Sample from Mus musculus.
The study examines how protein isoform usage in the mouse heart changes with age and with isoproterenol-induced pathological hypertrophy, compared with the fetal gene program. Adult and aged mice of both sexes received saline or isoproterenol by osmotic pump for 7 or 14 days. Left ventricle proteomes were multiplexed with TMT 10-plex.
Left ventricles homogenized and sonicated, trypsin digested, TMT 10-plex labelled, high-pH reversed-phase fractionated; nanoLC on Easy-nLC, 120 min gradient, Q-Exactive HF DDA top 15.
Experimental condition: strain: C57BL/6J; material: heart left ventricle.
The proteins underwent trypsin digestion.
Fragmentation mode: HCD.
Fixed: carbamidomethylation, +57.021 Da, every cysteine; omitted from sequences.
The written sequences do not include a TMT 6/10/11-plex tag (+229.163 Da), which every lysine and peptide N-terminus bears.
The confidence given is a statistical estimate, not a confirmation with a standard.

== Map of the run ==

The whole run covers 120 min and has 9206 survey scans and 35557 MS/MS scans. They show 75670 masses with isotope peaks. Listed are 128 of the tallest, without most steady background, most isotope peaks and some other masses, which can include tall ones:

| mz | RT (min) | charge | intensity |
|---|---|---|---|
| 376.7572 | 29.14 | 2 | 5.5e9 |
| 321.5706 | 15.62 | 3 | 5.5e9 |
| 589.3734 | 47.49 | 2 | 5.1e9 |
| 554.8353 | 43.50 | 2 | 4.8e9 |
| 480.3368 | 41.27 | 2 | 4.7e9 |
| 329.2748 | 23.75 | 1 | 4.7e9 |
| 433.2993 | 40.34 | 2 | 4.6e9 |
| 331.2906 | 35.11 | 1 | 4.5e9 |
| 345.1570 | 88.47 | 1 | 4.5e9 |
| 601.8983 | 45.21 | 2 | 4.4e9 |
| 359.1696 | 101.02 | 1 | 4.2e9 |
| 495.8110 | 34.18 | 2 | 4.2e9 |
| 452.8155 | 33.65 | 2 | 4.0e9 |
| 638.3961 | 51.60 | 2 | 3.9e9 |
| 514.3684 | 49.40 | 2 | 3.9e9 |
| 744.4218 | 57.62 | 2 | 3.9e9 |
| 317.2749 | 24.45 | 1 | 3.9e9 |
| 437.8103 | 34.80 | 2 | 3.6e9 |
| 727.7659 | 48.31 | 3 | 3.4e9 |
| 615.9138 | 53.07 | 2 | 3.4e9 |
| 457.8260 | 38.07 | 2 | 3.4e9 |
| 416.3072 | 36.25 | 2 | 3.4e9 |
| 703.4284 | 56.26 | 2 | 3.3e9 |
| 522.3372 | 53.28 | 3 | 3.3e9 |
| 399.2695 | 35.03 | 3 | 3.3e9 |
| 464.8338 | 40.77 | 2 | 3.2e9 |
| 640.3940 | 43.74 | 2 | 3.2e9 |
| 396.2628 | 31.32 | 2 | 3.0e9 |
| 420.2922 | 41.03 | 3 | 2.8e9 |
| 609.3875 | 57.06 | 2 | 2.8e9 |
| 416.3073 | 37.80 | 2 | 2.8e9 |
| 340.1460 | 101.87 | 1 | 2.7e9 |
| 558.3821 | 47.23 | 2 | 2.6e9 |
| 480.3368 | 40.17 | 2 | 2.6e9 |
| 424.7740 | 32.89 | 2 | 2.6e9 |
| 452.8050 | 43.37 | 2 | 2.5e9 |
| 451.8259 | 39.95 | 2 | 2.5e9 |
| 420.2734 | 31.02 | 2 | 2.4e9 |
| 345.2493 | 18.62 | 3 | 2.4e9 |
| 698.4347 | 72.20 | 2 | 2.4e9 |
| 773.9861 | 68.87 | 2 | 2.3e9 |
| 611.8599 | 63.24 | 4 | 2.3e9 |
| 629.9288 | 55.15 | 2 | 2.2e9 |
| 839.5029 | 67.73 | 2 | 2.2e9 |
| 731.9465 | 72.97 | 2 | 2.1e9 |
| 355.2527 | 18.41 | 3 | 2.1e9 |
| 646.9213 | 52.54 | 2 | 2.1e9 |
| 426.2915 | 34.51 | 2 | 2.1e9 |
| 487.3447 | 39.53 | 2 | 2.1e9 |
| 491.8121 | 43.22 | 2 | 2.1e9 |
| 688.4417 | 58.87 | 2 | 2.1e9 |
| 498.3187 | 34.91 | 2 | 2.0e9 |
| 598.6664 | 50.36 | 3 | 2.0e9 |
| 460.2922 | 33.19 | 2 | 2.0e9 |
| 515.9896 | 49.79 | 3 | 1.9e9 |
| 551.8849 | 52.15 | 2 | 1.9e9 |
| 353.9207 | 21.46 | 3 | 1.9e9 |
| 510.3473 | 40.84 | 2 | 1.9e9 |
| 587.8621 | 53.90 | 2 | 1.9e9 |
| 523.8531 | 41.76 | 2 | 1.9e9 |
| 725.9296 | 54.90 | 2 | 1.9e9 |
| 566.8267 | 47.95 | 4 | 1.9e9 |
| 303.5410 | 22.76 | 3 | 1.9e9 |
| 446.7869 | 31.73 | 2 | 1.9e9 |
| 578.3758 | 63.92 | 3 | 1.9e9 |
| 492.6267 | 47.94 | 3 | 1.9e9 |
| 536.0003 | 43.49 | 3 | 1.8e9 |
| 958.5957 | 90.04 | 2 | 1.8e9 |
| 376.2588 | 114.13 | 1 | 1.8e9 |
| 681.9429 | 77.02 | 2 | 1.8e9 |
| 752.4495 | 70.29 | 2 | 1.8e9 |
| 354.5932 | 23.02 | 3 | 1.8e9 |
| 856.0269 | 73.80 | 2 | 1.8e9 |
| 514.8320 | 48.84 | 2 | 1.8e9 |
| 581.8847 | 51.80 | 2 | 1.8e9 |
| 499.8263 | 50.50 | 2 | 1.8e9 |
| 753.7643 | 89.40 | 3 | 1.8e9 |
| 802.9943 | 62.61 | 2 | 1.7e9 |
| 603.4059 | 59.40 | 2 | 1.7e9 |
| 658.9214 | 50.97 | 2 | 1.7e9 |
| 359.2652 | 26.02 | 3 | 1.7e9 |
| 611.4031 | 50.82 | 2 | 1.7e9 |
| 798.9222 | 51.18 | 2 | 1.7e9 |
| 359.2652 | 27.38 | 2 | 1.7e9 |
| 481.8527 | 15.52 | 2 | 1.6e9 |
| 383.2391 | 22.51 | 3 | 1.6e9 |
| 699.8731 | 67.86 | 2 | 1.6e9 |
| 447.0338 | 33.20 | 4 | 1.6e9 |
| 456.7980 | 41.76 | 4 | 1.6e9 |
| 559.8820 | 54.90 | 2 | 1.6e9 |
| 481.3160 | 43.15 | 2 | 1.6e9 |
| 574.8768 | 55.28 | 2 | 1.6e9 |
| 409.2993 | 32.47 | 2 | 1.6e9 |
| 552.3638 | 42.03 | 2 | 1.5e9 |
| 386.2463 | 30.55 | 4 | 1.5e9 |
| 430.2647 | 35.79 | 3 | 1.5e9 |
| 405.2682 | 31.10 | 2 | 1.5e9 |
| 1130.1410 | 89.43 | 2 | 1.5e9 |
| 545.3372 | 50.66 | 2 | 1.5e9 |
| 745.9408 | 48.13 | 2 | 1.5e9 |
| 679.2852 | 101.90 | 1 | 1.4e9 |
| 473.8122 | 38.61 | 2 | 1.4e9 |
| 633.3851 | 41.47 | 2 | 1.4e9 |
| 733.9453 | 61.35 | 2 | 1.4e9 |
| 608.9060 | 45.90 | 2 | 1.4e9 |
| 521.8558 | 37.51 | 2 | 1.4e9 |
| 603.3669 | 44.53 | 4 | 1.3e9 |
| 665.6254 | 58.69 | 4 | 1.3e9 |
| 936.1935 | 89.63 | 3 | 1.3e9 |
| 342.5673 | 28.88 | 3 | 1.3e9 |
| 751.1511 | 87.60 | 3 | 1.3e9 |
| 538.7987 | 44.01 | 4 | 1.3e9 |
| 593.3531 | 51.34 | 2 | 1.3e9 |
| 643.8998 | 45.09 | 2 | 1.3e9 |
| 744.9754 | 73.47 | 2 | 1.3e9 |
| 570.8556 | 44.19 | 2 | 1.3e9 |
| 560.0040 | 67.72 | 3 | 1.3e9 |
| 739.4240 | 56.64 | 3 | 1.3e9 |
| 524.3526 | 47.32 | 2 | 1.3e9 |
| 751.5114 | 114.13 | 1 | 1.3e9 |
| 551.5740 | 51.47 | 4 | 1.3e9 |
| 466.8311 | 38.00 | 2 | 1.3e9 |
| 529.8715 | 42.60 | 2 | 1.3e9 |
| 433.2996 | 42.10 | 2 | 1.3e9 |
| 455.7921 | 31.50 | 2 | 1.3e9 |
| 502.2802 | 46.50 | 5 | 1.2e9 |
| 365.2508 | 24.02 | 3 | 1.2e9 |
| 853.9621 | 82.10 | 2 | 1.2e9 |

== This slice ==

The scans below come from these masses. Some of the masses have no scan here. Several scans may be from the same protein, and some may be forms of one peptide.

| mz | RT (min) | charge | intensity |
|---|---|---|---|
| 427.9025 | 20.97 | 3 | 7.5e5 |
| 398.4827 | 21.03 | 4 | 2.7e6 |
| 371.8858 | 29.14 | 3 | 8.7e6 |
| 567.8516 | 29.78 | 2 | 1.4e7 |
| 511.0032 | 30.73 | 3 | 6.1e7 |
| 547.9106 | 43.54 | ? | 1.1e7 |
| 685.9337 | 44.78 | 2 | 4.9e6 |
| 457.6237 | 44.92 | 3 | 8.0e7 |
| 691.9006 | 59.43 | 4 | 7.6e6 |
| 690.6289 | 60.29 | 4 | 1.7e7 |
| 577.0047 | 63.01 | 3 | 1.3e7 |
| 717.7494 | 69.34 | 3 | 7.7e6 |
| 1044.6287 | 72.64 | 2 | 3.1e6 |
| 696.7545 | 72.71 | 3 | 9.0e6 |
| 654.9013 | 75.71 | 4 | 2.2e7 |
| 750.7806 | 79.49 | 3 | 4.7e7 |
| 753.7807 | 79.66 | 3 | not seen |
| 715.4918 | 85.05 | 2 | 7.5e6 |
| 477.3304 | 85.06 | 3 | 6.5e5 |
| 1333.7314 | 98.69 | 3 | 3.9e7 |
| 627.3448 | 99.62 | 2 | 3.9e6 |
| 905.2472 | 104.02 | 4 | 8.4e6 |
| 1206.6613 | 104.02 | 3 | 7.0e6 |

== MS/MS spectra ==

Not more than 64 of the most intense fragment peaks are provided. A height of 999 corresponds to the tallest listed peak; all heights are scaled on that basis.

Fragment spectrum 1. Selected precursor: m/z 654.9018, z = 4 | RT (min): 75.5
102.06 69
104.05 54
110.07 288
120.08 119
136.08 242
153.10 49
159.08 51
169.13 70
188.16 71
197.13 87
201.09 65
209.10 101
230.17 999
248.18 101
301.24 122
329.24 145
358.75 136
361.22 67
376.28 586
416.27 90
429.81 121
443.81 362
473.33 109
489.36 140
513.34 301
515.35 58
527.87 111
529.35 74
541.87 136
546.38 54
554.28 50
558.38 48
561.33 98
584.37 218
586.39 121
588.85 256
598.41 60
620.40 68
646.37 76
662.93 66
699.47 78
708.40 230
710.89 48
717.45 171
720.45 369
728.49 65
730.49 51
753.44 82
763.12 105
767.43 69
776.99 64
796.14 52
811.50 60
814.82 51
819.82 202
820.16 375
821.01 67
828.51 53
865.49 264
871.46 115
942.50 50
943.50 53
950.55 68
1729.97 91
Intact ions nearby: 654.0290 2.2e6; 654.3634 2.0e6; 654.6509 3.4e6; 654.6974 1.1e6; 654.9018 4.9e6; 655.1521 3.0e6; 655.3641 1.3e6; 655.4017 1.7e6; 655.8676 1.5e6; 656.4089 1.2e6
Top hit: VSLKPVIEDLSMELARK via the M+1 peak
Certainty: almost certain, 99%
Source protein: Nebulette (Nebl, B7ZCI2)
Peaks accounted for: 102.06 (immonium E), 104.05 (immonium M), 169.13 (int. PV-CO), 197.13 (int. PV), 230.17 (cleaved tag), 301.24 (a1), 329.24 (b1), 358.75 (y4^2), 376.28 (y1), 416.27 (b2), 443.81 (b4^2), 515.35 (y2-NH3), 529.35 (b3), 541.87 (b6^2), 554.28 (int. PVIED), 558.38 (int. SLK), 586.39 (y3-NH3), 588.85 (y8^2), 598.41 (b7^2), 646.37 (y9^2), 662.93 (b8^2), 699.47 (y4-NH3), 710.89 (y10^2), 720.45 (b9^2), 763.12 (y16^3), 767.43 (y11^2), 776.99 (b10^2), 811.50 (b11-H2O^2), 828.51 (y5-NH3), 865.49 (y13^2), 950.55 (b13^2), 1729.97 (y13)

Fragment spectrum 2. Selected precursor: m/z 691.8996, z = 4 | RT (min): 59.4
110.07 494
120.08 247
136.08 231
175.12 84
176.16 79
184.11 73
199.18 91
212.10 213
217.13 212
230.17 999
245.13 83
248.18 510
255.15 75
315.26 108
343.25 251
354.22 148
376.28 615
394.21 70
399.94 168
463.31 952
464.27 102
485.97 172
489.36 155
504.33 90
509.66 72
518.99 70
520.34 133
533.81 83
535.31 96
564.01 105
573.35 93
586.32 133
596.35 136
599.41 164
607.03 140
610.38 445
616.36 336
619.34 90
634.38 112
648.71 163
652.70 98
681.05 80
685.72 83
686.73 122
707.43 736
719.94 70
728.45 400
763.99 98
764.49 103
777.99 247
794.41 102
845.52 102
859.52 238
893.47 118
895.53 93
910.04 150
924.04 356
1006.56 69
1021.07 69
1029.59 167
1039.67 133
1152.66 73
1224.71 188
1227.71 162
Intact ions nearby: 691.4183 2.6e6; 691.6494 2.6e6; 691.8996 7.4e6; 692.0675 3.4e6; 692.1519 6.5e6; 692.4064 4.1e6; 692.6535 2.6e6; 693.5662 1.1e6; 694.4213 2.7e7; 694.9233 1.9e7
Top hit: LLLRKDEEVYEPNPFSK
Certainty: almost certain, 99%
Source protein: Muscular LMNA-interacting protein (Mlip, Q5FW52)
Peaks accounted for: 120.08 (immonium F), 136.08 (immonium Y), 184.11 (int. PN-CO), 212.10 (int. PN), 217.13 (int. PF-CO), 230.17 (cleaved tag), 245.13 (int. PF), 315.26 (a1), 343.25 (b1), 354.22 (y4^2), 376.28 (y1), 399.94 (b6^3), 463.31 (y2), 485.97 (b8^3), 518.99 (b9^3), 573.35 (b10^3), 599.41 (b6^2), 610.38 (y3), 616.36 (b11^3), 648.71 (b12^3), 686.73 (b13^3), 707.43 (y4), 719.94 (b8-NH3^2), 728.45 (b8^2), 777.99 (b9^2), 859.52 (b10^2), 924.04 (b11^2), 1021.07 (b13-NH3^2), 1029.59 (b13^2)

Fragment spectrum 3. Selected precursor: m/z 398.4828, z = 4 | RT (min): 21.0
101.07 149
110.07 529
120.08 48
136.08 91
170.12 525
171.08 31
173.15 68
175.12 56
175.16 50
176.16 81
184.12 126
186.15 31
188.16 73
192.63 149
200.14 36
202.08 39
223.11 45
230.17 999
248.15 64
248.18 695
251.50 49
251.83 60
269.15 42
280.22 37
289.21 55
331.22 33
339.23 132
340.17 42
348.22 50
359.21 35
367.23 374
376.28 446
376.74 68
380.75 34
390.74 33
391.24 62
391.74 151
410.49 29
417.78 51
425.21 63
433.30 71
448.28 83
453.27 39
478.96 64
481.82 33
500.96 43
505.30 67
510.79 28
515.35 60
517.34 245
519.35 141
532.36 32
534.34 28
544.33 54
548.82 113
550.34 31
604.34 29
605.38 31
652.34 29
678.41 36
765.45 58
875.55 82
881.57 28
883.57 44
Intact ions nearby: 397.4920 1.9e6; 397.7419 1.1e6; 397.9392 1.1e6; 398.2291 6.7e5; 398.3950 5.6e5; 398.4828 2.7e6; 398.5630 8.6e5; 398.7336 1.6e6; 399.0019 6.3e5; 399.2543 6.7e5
Top hit: HQSNISYRK
Certainty: almost certain, 99%
Source protein: Nebulette (Nebl, B7ZCI2)
Peaks accounted for: 101.07 (immonium Q), 110.07 (immonium H), 136.08 (immonium Y), 184.12 (b1^2), 230.17 (cleaved tag), 248.15 (b2^2), 339.23 (a1), 340.17 (b4-NH3^2), 348.22 (y3^2), 367.23 (b1), 376.28 (y1), 391.74 (y4^2), 448.28 (y5^2), 505.30 (y6^2), 515.35 (y2-NH3), 548.82 (y7^2), 604.34 (y8-NH3^2), 678.41 (y3-NH3), 765.45 (y4-NH3)

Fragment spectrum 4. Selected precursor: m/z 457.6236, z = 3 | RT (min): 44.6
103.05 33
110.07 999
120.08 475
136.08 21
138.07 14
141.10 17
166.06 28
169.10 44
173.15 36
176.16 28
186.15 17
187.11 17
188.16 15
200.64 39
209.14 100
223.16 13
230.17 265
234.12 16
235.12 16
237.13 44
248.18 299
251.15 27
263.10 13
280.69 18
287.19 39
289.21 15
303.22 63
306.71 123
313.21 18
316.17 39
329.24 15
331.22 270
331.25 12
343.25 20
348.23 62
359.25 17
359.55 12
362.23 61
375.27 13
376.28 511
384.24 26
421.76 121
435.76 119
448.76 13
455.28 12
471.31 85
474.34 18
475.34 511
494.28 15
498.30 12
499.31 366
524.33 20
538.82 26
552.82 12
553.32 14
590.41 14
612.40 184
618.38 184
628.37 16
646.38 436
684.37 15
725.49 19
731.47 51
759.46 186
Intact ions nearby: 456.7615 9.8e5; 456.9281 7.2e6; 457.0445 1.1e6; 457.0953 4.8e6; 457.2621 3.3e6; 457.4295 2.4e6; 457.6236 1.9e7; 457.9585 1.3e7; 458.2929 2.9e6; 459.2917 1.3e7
Top hit: TPAFLHVK
Certainty: almost certain, 99%
Source protein: Nebulette (Nebl, B7ZCI2)
Peaks accounted for: 110.07 (immonium H), 120.08 (immonium F), 141.10 (int. PA-CO), 169.10 (int. PA), 209.14 (int. HV-CO), 223.16 (int. LH-CO), 230.17 (cleaved tag), 237.13 (int. HV), 251.15 (int. LH), 303.22 (a1), 306.71 (y3^2), 316.17 (int. PAF), 331.22 (b1), 359.25 (y1-NH3), 376.28 (y1), 448.76 (b6^2), 471.31 (a3), 475.34 (y2), 499.31 (b3), 612.40 (y3), 618.38 (a4), 628.37 (b4-H2O), 646.38 (b4), 725.49 (y4), 731.47 (a5), 759.46 (b5)

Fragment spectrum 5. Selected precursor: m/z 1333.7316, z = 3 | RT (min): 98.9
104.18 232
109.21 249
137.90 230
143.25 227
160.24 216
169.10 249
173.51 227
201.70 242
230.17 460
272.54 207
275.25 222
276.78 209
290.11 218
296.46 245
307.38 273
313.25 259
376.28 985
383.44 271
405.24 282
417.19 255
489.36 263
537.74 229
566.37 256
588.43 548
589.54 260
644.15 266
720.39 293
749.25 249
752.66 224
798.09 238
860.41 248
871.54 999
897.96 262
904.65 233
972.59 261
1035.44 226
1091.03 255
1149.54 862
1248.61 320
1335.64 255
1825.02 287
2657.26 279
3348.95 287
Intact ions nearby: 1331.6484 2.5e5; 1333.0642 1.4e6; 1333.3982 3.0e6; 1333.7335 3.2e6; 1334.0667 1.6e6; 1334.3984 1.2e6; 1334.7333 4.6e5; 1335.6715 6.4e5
Top hit: ASFANEDGQVSPGSLLLAGAIAGMPAASLVTPADVIK via the M+2 peak
Certainty: highly likely, 90%
Source protein: Electrogenic aspartate/glutamate antiporter SLC25A13, mitochondrial (Slc25a13, Q9QXX4)
Peaks accounted for: 230.17 (cleaved tag), 376.28 (y1), 489.36 (y2), 588.43 (y3), 720.39 (b5), 871.54 (y6), 972.59 (y7), 1149.54 (b9), 1248.61 (b10), 1335.64 (b11)

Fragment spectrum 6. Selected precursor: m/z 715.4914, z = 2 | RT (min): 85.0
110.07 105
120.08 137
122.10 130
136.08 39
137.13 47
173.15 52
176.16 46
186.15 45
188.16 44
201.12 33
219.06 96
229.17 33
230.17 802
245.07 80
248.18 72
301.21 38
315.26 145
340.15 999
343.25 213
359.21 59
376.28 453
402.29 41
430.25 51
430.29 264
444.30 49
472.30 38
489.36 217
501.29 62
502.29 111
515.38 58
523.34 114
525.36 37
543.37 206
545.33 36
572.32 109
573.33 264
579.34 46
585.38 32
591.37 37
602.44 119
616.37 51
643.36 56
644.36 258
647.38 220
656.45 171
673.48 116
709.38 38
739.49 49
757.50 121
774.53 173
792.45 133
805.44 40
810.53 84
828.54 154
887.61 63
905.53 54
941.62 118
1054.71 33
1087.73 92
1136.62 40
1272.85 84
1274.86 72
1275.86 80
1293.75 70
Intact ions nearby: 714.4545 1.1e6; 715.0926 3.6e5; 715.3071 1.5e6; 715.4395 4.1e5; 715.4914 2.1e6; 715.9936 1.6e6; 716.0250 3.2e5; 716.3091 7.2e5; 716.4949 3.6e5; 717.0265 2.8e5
Top hit: LSLLTAILK
Certainty: almost certain, 99%
Source protein: Muscular LMNA-interacting protein (Mlip, Q5FW52)
Peaks accounted for: 230.17 (cleaved tag), 315.26 (a1), 343.25 (b1), 376.28 (y1), 402.29 (a2), 430.29 (b2), 489.36 (y2), 515.38 (a3), 525.36 (b3-H2O), 543.37 (b3), 602.44 (y3), 656.45 (b4), 673.48 (y4), 739.49 (b5-H2O), 757.50 (b5), 774.53 (y5), 810.53 (b6-H2O), 828.54 (b6), 887.61 (y6), 941.62 (b7), 1054.71 (b8), 1087.73 (y8)

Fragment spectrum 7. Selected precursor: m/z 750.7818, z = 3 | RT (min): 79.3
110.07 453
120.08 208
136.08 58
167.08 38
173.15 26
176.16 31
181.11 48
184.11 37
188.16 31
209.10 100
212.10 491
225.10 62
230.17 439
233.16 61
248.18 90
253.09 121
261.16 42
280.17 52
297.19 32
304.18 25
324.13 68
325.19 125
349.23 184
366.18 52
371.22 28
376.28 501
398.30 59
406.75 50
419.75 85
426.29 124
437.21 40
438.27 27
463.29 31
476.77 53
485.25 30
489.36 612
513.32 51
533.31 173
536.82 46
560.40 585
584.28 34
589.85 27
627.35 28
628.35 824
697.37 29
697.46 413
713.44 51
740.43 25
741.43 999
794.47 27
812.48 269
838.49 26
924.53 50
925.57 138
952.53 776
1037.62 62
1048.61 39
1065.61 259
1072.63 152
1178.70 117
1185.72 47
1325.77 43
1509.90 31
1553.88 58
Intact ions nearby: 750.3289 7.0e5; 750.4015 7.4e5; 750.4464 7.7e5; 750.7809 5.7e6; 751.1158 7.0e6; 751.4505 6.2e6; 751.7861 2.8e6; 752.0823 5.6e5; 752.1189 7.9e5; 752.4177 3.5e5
Top hit: PVSDLPNLLFLDHALK
Certainty: almost certain, 99%
Source protein: Nebulette (Nebl, B7ZCI2)
Peaks accounted for: 110.07 (immonium H), 120.08 (immonium F), 181.11 (int. HA-CO), 184.11 (int. PN-CO), 209.10 (int. HA), 212.10 (int. PN), 225.10 (int. DH-CO), 230.17 (cleaved tag), 233.16 (int. LF-CO), 253.09 (int. DH), 261.16 (int. LF), 324.13 (int. DHA), 325.19 (int. LPN), 349.23 (y4^2), 366.18 (int. LDH), 376.28 (y1), 398.30 (a2), 406.75 (y5^2), 426.29 (b2), 437.21 (int. LDHA), 438.27 (int. LPNL), 463.29 (y6^2), 489.36 (y2), 513.32 (b3), 536.82 (y7^2), 560.40 (y3), 628.35 (b4), 697.46 (y4), 713.44 (a5), 741.43 (b5), 794.47 (y5-H2O), 812.48 (y5), 838.49 (b6), 924.53 (a7), 925.57 (y6), 952.53 (b7), 1037.62 (a8), 1065.61 (b8), 1072.63 (y7), 1178.70 (b9), 1185.72 (y8), 1325.77 (b10), 1509.90 (y11), 1553.88 (b12)

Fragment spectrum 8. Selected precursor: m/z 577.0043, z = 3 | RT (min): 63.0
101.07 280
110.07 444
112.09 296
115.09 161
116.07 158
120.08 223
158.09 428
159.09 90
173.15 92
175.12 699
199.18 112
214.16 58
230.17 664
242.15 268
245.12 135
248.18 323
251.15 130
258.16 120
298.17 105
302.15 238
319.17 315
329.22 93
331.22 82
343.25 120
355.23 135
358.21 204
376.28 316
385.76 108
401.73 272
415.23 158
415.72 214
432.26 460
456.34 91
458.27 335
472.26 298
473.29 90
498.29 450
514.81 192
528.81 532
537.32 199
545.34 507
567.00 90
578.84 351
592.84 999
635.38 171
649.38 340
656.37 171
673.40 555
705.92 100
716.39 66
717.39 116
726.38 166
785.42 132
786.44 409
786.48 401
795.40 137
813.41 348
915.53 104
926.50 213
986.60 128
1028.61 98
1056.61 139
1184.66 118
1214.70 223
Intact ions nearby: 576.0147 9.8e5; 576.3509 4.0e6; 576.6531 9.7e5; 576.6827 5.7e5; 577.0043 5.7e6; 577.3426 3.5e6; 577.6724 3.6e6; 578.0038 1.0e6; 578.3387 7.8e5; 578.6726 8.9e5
Top hit: ERPMSLLQLLGSR
Certainty: almost certain, 99%
Source protein: Solute carrier family 2, facilitated glucose transporter member 4 (Slc2a4, P14142)
Peaks accounted for: 101.07 (immonium Q), 112.09 (immonium R-NH3), 158.09 (y1-NH3), 175.12 (y1), 214.16 (int. LQ-CO), 230.17 (cleaved tag), 242.15 (int. LQ), 245.12 (y2-NH3), 258.16 (b2^2), 298.17 (b3-NH3^2), 302.15 (y3-NH3), 319.17 (y3), 331.22 (a1), 355.23 (int. LLQ), 415.23 (y4-NH3), 415.72 (b5^2), 432.26 (y4), 472.26 (b6^2), 498.29 (b2-NH3), 528.81 (b7^2), 545.34 (y5), 592.84 (b8^2), 649.38 (b9^2), 656.37 (y6-NH3), 673.40 (y6), 705.92 (b10^2), 726.38 (b4-NH3), 786.48 (y7), 813.41 (b5-NH3), 926.50 (b6-NH3), 986.60 (y9), 1028.61 (a7), 1056.61 (b7), 1184.66 (b8), 1214.70 (y11)

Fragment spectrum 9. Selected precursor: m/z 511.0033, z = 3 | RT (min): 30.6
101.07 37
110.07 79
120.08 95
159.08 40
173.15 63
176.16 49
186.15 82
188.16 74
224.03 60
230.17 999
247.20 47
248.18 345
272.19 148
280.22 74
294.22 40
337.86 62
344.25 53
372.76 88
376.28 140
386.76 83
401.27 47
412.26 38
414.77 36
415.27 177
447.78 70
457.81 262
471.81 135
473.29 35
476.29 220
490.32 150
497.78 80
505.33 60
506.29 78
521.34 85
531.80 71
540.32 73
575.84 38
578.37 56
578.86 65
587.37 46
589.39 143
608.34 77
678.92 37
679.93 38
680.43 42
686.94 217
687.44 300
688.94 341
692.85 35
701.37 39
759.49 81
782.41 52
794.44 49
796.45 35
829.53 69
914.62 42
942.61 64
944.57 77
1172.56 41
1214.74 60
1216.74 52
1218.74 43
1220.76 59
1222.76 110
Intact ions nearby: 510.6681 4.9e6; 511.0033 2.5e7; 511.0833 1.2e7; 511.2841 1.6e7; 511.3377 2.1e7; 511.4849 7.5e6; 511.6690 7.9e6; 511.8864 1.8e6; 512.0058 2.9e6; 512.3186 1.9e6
Top hit: KGQGIVNK
Certainty: almost certain, 99%
Source protein: Nebulette (Nebl, B7ZCI2)
Peaks accounted for: 101.07 (immonium Q), 230.17 (cleaved tag), 294.22 (b1^2), 376.28 (y1), 386.76 (b3^2), 415.27 (b4^2), 471.81 (b5^2), 473.29 (y2-NH3), 490.32 (y2), 505.33 (prec-NH3^3), 521.34 (b6^2), 578.37 (b7^2), 589.39 (y3), 759.49 (y5), 829.53 (b4), 914.62 (a5), 942.61 (b5), 944.57 (y7)

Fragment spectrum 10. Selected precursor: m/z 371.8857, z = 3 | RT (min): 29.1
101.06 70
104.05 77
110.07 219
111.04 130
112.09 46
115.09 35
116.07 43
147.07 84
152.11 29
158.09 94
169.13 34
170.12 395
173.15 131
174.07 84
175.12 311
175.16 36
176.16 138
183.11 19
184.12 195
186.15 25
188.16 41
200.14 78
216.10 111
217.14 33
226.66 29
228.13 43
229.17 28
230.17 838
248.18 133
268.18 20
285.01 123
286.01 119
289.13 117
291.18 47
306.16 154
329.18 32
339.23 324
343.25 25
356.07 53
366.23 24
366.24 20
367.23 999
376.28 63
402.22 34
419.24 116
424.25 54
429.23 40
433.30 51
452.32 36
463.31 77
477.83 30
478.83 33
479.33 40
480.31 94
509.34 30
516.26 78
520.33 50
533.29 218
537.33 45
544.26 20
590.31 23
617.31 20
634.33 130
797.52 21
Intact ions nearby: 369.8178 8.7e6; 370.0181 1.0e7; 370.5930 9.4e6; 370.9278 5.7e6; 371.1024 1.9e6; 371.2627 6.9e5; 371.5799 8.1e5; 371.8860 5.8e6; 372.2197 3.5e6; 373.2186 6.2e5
Top hit: HITNLMR
Certainty: almost certain, 99%
Source protein: Nebulette (Nebl, B7ZCI2)
Peaks accounted for: 104.05 (immonium M), 110.07 (immonium H), 112.09 (immonium R-NH3), 158.09 (y1-NH3), 175.12 (y1), 184.12 (b1^2), 200.14 (int. NL-CO), 216.10 (int. TN), 228.13 (int. NL), 230.17 (cleaved tag), 289.13 (y2-NH3), 291.18 (b3^2), 306.16 (y2), 329.18 (int. ITN), 339.23 (a1), 367.23 (b1), 402.22 (y3-NH3), 419.24 (y3), 452.32 (a2), 480.31 (b2), 516.26 (y4-NH3), 533.29 (y4), 617.31 (y5-NH3), 634.33 (y5)

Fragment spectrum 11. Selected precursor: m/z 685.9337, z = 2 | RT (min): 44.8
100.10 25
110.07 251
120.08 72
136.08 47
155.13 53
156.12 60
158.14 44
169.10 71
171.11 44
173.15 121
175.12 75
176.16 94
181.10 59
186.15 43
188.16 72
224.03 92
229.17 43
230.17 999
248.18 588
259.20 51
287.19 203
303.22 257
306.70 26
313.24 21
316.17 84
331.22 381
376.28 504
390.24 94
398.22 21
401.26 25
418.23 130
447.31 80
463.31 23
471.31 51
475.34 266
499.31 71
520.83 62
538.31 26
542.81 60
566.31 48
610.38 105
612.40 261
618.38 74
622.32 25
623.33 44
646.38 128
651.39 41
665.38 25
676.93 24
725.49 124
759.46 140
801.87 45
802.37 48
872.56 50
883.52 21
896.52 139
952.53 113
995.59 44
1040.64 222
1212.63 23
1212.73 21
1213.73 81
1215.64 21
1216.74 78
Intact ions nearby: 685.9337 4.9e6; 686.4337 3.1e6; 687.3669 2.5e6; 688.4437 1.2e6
Same neutral mass as scan 4, in a different charge state and at about the same time. Recurring here: that scan's b1, b3, b4, b5, y1, y2, y3 and y4.
Top hit: TPAFLHVK
Certainty: almost certain, 99%
Source protein: Nebulette (Nebl, B7ZCI2)
Peaks accounted for: 110.07 (immonium H), 120.08 (immonium F), 169.10 (int. PA), 230.17 (cleaved tag), 303.22 (a1), 316.17 (int. PAF), 331.22 (b1), 376.28 (y1), 398.22 (int. FLH), 471.31 (a3), 475.34 (y2), 499.31 (b3), 520.83 (y7^2), 566.31 (int. PAFLH), 612.40 (y3), 618.38 (a4), 646.38 (b4), 665.38 (int. PAFLHV), 676.93 (prec-H2O^2), 725.49 (y4), 759.46 (b5), 872.56 (y5), 896.52 (b6), 995.59 (b7), 1040.64 (y7)

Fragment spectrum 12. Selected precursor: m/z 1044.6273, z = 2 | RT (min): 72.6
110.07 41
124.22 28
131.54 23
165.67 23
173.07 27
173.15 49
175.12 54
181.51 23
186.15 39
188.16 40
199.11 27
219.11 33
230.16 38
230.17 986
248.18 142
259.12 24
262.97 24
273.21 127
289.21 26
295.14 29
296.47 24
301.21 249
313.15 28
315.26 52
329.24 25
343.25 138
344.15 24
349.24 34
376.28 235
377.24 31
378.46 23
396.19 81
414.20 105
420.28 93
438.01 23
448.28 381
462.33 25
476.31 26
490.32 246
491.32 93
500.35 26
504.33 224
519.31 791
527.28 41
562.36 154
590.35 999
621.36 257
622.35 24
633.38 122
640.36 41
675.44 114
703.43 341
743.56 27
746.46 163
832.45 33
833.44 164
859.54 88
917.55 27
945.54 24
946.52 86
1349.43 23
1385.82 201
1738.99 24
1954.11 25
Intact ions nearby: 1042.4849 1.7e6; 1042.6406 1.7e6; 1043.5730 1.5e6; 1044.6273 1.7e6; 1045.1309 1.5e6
Top hit: AFAAIPTNTLLLEQK
Certainty: almost certain, 99%
Source protein: Muscular LMNA-interacting protein (Mlip, Q5FW52)
Peaks accounted for: 199.11 (int. PT), 219.11 (int. FA), 230.17 (cleaved tag), 273.21 (a1), 295.14 (int. PTN-H2O), 301.21 (b1), 313.15 (int. PTN), 376.28 (y1), 414.20 (int. PTNT), 420.28 (a2), 448.28 (b2), 491.32 (a3), 504.33 (y2), 519.31 (b3), 527.28 (int. PTNTL), 562.36 (a4), 590.35 (b4), 633.38 (y3), 640.36 (int. PTNTLL), 675.44 (a5), 703.43 (b5), 746.46 (y4), 859.54 (y5), 1385.82 (y10)

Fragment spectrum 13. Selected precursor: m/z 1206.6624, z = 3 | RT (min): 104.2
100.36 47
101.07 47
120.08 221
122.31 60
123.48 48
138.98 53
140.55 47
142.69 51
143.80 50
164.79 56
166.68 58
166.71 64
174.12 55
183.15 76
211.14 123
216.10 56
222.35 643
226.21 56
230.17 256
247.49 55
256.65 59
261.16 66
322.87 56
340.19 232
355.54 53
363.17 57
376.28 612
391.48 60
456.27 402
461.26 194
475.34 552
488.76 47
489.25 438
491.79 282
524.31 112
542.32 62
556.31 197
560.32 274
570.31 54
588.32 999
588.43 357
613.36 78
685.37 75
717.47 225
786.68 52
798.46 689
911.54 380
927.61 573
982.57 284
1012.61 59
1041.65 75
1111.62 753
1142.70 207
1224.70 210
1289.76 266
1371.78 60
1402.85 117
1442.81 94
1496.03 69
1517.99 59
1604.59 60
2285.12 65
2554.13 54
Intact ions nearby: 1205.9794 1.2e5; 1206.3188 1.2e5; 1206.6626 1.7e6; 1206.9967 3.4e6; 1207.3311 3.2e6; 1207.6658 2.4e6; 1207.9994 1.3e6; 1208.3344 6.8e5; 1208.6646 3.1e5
Top hit: DGSVPLLAEIFAGGCAGGSQVIFTNPLEIVK
Certainty: almost certain, 99%
Source protein: Electrogenic aspartate/glutamate antiporter SLC25A13, mitochondrial (Slc25a13, Q9QXX4)
Peaks accounted for: 101.07 (immonium Q), 120.08 (immonium F), 183.15 (int. PL-CO), 211.14 (int. PL), 216.10 (int. SQ), 230.17 (cleaved tag), 261.16 (int. IF), 340.19 (int. PLE), 363.17 (int. FTN), 376.28 (y1), 461.26 (a3), 475.34 (y2), 489.25 (b3), 524.31 (int. PLLAE), 560.32 (a4), 570.31 (b4-H2O), 588.32 (b4), 588.43 (y3), 685.37 (b5), 717.47 (y4), 798.46 (b6), 911.54 (b7), 927.61 (y6), 982.57 (b8), 1041.65 (y7), 1111.62 (b9), 1142.70 (y8), 1224.70 (b10), 1289.76 (y9), 1371.78 (b11), 1402.85 (y10), 1442.81 (b12)

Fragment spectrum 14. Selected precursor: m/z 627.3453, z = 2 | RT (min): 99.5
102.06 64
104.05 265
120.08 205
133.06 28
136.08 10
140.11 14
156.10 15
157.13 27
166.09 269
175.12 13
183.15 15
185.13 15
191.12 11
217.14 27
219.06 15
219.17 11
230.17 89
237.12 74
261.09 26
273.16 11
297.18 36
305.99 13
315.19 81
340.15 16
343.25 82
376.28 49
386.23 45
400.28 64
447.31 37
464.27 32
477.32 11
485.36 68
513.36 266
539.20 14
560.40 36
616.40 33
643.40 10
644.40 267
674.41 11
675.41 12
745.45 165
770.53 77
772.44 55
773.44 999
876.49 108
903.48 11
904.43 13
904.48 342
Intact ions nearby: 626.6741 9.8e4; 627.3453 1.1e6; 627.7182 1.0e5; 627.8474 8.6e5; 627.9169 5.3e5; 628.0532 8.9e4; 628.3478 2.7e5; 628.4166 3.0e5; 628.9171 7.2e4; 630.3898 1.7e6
Top hit: LGLMEMIAF
Certainty: almost certain, 99%
Source protein: Glycerol-3-phosphate dehydrogenase [NAD(+)], cytoplasmic (Gpd1, P13707) (or a close relative)
Peaks accounted for: 102.06 (immonium E), 104.05 (immonium M), 120.08 (immonium F), 157.13 (int. IA-CO), 166.09 (y1), 185.13 (int. IA), 230.17 (cleaved tag), 237.12 (y2), 261.09 (int. ME), 343.25 (b1), 400.28 (b2), 485.36 (a3), 513.36 (b3), 616.40 (a4), 644.40 (b4), 745.45 (a5), 773.44 (b5), 876.49 (a6), 904.48 (b6)

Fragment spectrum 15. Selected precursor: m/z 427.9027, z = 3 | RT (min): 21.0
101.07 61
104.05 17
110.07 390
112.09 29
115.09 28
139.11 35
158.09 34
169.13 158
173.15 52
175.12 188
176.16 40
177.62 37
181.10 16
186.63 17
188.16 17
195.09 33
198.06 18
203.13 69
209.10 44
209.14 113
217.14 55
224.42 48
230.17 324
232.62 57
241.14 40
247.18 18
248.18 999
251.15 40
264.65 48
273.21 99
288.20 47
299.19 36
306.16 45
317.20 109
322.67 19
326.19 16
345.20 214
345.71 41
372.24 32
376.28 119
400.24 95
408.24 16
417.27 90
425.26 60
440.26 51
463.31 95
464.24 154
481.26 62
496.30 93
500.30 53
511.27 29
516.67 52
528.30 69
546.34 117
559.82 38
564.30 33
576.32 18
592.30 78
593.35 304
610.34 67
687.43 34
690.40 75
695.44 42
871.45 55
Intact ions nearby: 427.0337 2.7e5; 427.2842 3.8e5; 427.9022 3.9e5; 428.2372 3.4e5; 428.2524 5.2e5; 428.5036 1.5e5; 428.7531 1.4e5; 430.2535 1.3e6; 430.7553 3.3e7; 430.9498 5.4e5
Top hit: SM(ox)QPPAHLR
Certainty: almost certain, 99%
Source protein: Nebulette (Nebl, B7ZCI2)
Peaks accounted for: 101.07 (immonium Q), 104.05 (immonium M), 110.07 (immonium H), 112.09 (immonium R-NH3), 158.09 (y1-NH3), 175.12 (y1), 230.17 (cleaved tag), 288.20 (y2), 306.16 (int. PAH), 317.20 (b1), 345.71 (y6^2), 400.24 (b2-CH4SO), 408.24 (y3-NH3), 425.26 (y3), 464.24 (b2), 496.30 (y4), 528.30 (b3-CH4SO), 564.30 (a3), 576.32 (y5-NH3), 592.30 (b3), 593.35 (y5), 690.40 (y6)

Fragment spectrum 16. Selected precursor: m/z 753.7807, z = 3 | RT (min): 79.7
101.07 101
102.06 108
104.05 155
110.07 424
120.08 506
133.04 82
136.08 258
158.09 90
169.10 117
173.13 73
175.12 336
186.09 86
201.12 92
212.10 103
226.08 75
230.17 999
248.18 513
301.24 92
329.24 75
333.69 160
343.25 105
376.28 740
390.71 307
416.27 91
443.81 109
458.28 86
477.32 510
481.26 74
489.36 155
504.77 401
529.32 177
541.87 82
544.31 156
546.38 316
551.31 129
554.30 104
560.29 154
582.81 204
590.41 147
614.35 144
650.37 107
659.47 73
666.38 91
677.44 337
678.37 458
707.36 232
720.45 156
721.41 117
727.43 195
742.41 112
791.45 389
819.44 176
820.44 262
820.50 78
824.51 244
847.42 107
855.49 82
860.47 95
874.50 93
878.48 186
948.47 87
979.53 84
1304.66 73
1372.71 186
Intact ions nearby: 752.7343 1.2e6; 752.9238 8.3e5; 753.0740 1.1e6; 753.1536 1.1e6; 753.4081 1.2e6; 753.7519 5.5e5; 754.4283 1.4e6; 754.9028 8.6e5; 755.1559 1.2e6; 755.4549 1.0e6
Top hit: VSLKPVIEDLSMELAR via the M+1 peak
Certainty: more likely than not, 75%
Next best: another sequence or form, less likely, 25%
Source protein: Nebulette (Nebl, B7ZCI2), if the peptide is right
Peaks accounted for: 102.06 (immonium E), 104.05 (immonium M), 158.09 (y1-NH3), 175.12 (y1), 230.17 (cleaved tag), 301.24 (a1), 329.24 (b1), 416.27 (b2), 443.81 (b4^2), 541.87 (b6^2), 720.45 (b9^2), 819.44 (y7), 820.44 (y7+i), 820.50 (b11^2), 1372.71 (y12)

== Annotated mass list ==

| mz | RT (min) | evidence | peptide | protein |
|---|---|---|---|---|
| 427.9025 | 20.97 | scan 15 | SM(ox)QPPAHLR | Nebl |
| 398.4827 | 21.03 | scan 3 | HQSNISYRK | Nebl |
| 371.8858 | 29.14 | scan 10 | HITNLMR | Nebl |
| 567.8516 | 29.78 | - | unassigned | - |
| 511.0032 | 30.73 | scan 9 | KGQGIVNK | Nebl |
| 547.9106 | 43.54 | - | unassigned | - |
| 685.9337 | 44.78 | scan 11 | TPAFLHVK | Nebl |
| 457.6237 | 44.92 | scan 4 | TPAFLHVK | Nebl |
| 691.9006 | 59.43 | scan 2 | LLLRKDEEVYEPNPFSK | Mlip |
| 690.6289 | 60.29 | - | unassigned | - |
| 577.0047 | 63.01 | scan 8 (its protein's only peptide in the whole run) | ERPMSLLQLLGSR | Slc2a4 (rests on one peptide) |
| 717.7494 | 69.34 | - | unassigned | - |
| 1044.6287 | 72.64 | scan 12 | AFAAIPTNTLLLEQK | Mlip |
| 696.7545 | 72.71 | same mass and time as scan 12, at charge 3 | AFAAIPTNTLLLEQK | Mlip |
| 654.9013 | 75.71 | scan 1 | VSLKPVIEDLSMELARK via the M+1 peak | Nebl |
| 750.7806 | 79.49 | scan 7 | PVSDLPNLLFLDHALK | Nebl |
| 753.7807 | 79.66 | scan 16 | VSLKPVIEDLSMELAR via the M+1 peak (uncertain) | Nebl, if the peptide is right |
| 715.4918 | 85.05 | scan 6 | LSLLTAILK | Mlip |
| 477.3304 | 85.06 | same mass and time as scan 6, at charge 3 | LSLLTAILK | Mlip |
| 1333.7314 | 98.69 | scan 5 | ASFANEDGQVSPGSLLLAGAIAGMPAASLVTPADVIK via the M+2 peak | Slc25a13 |
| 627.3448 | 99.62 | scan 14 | LGLMEMIAF | Gpd1 (or a close relative) |
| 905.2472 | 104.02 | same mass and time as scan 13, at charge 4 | DGSVPLLAEIFAGGCAGGSQVIFTNPLEIVK | Slc25a13 |
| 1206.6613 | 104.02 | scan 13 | DGSVPLLAEIFAGGCAGGSQVIFTNPLEIVK | Slc25a13 |

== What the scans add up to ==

- Scans 1, 3, 4, 7, 9, 10, 11 and 15: 7 peptides of Nebulette (Nebl, B7ZCI2). These scans cover residues 28-44, 157-165, 199-206, 279-294, 394-408 and 949-957 of its 1014 residues. Scan 16 may belong here too.
- Scans 2, 6 and 12: 3 peptides of Muscular LMNA-interacting protein (Mlip, Q5FW52). These scans cover residues 393-401, 723-737 and 852-868 of its 967 residues.
- Scans 5 and 13: 2 peptides of Electrogenic aspartate/glutamate antiporter SLC25A13, mitochondrial (Slc25a13, Q9QXX4). These scans cover residues 424-454 and 510-546 of its 676 residues.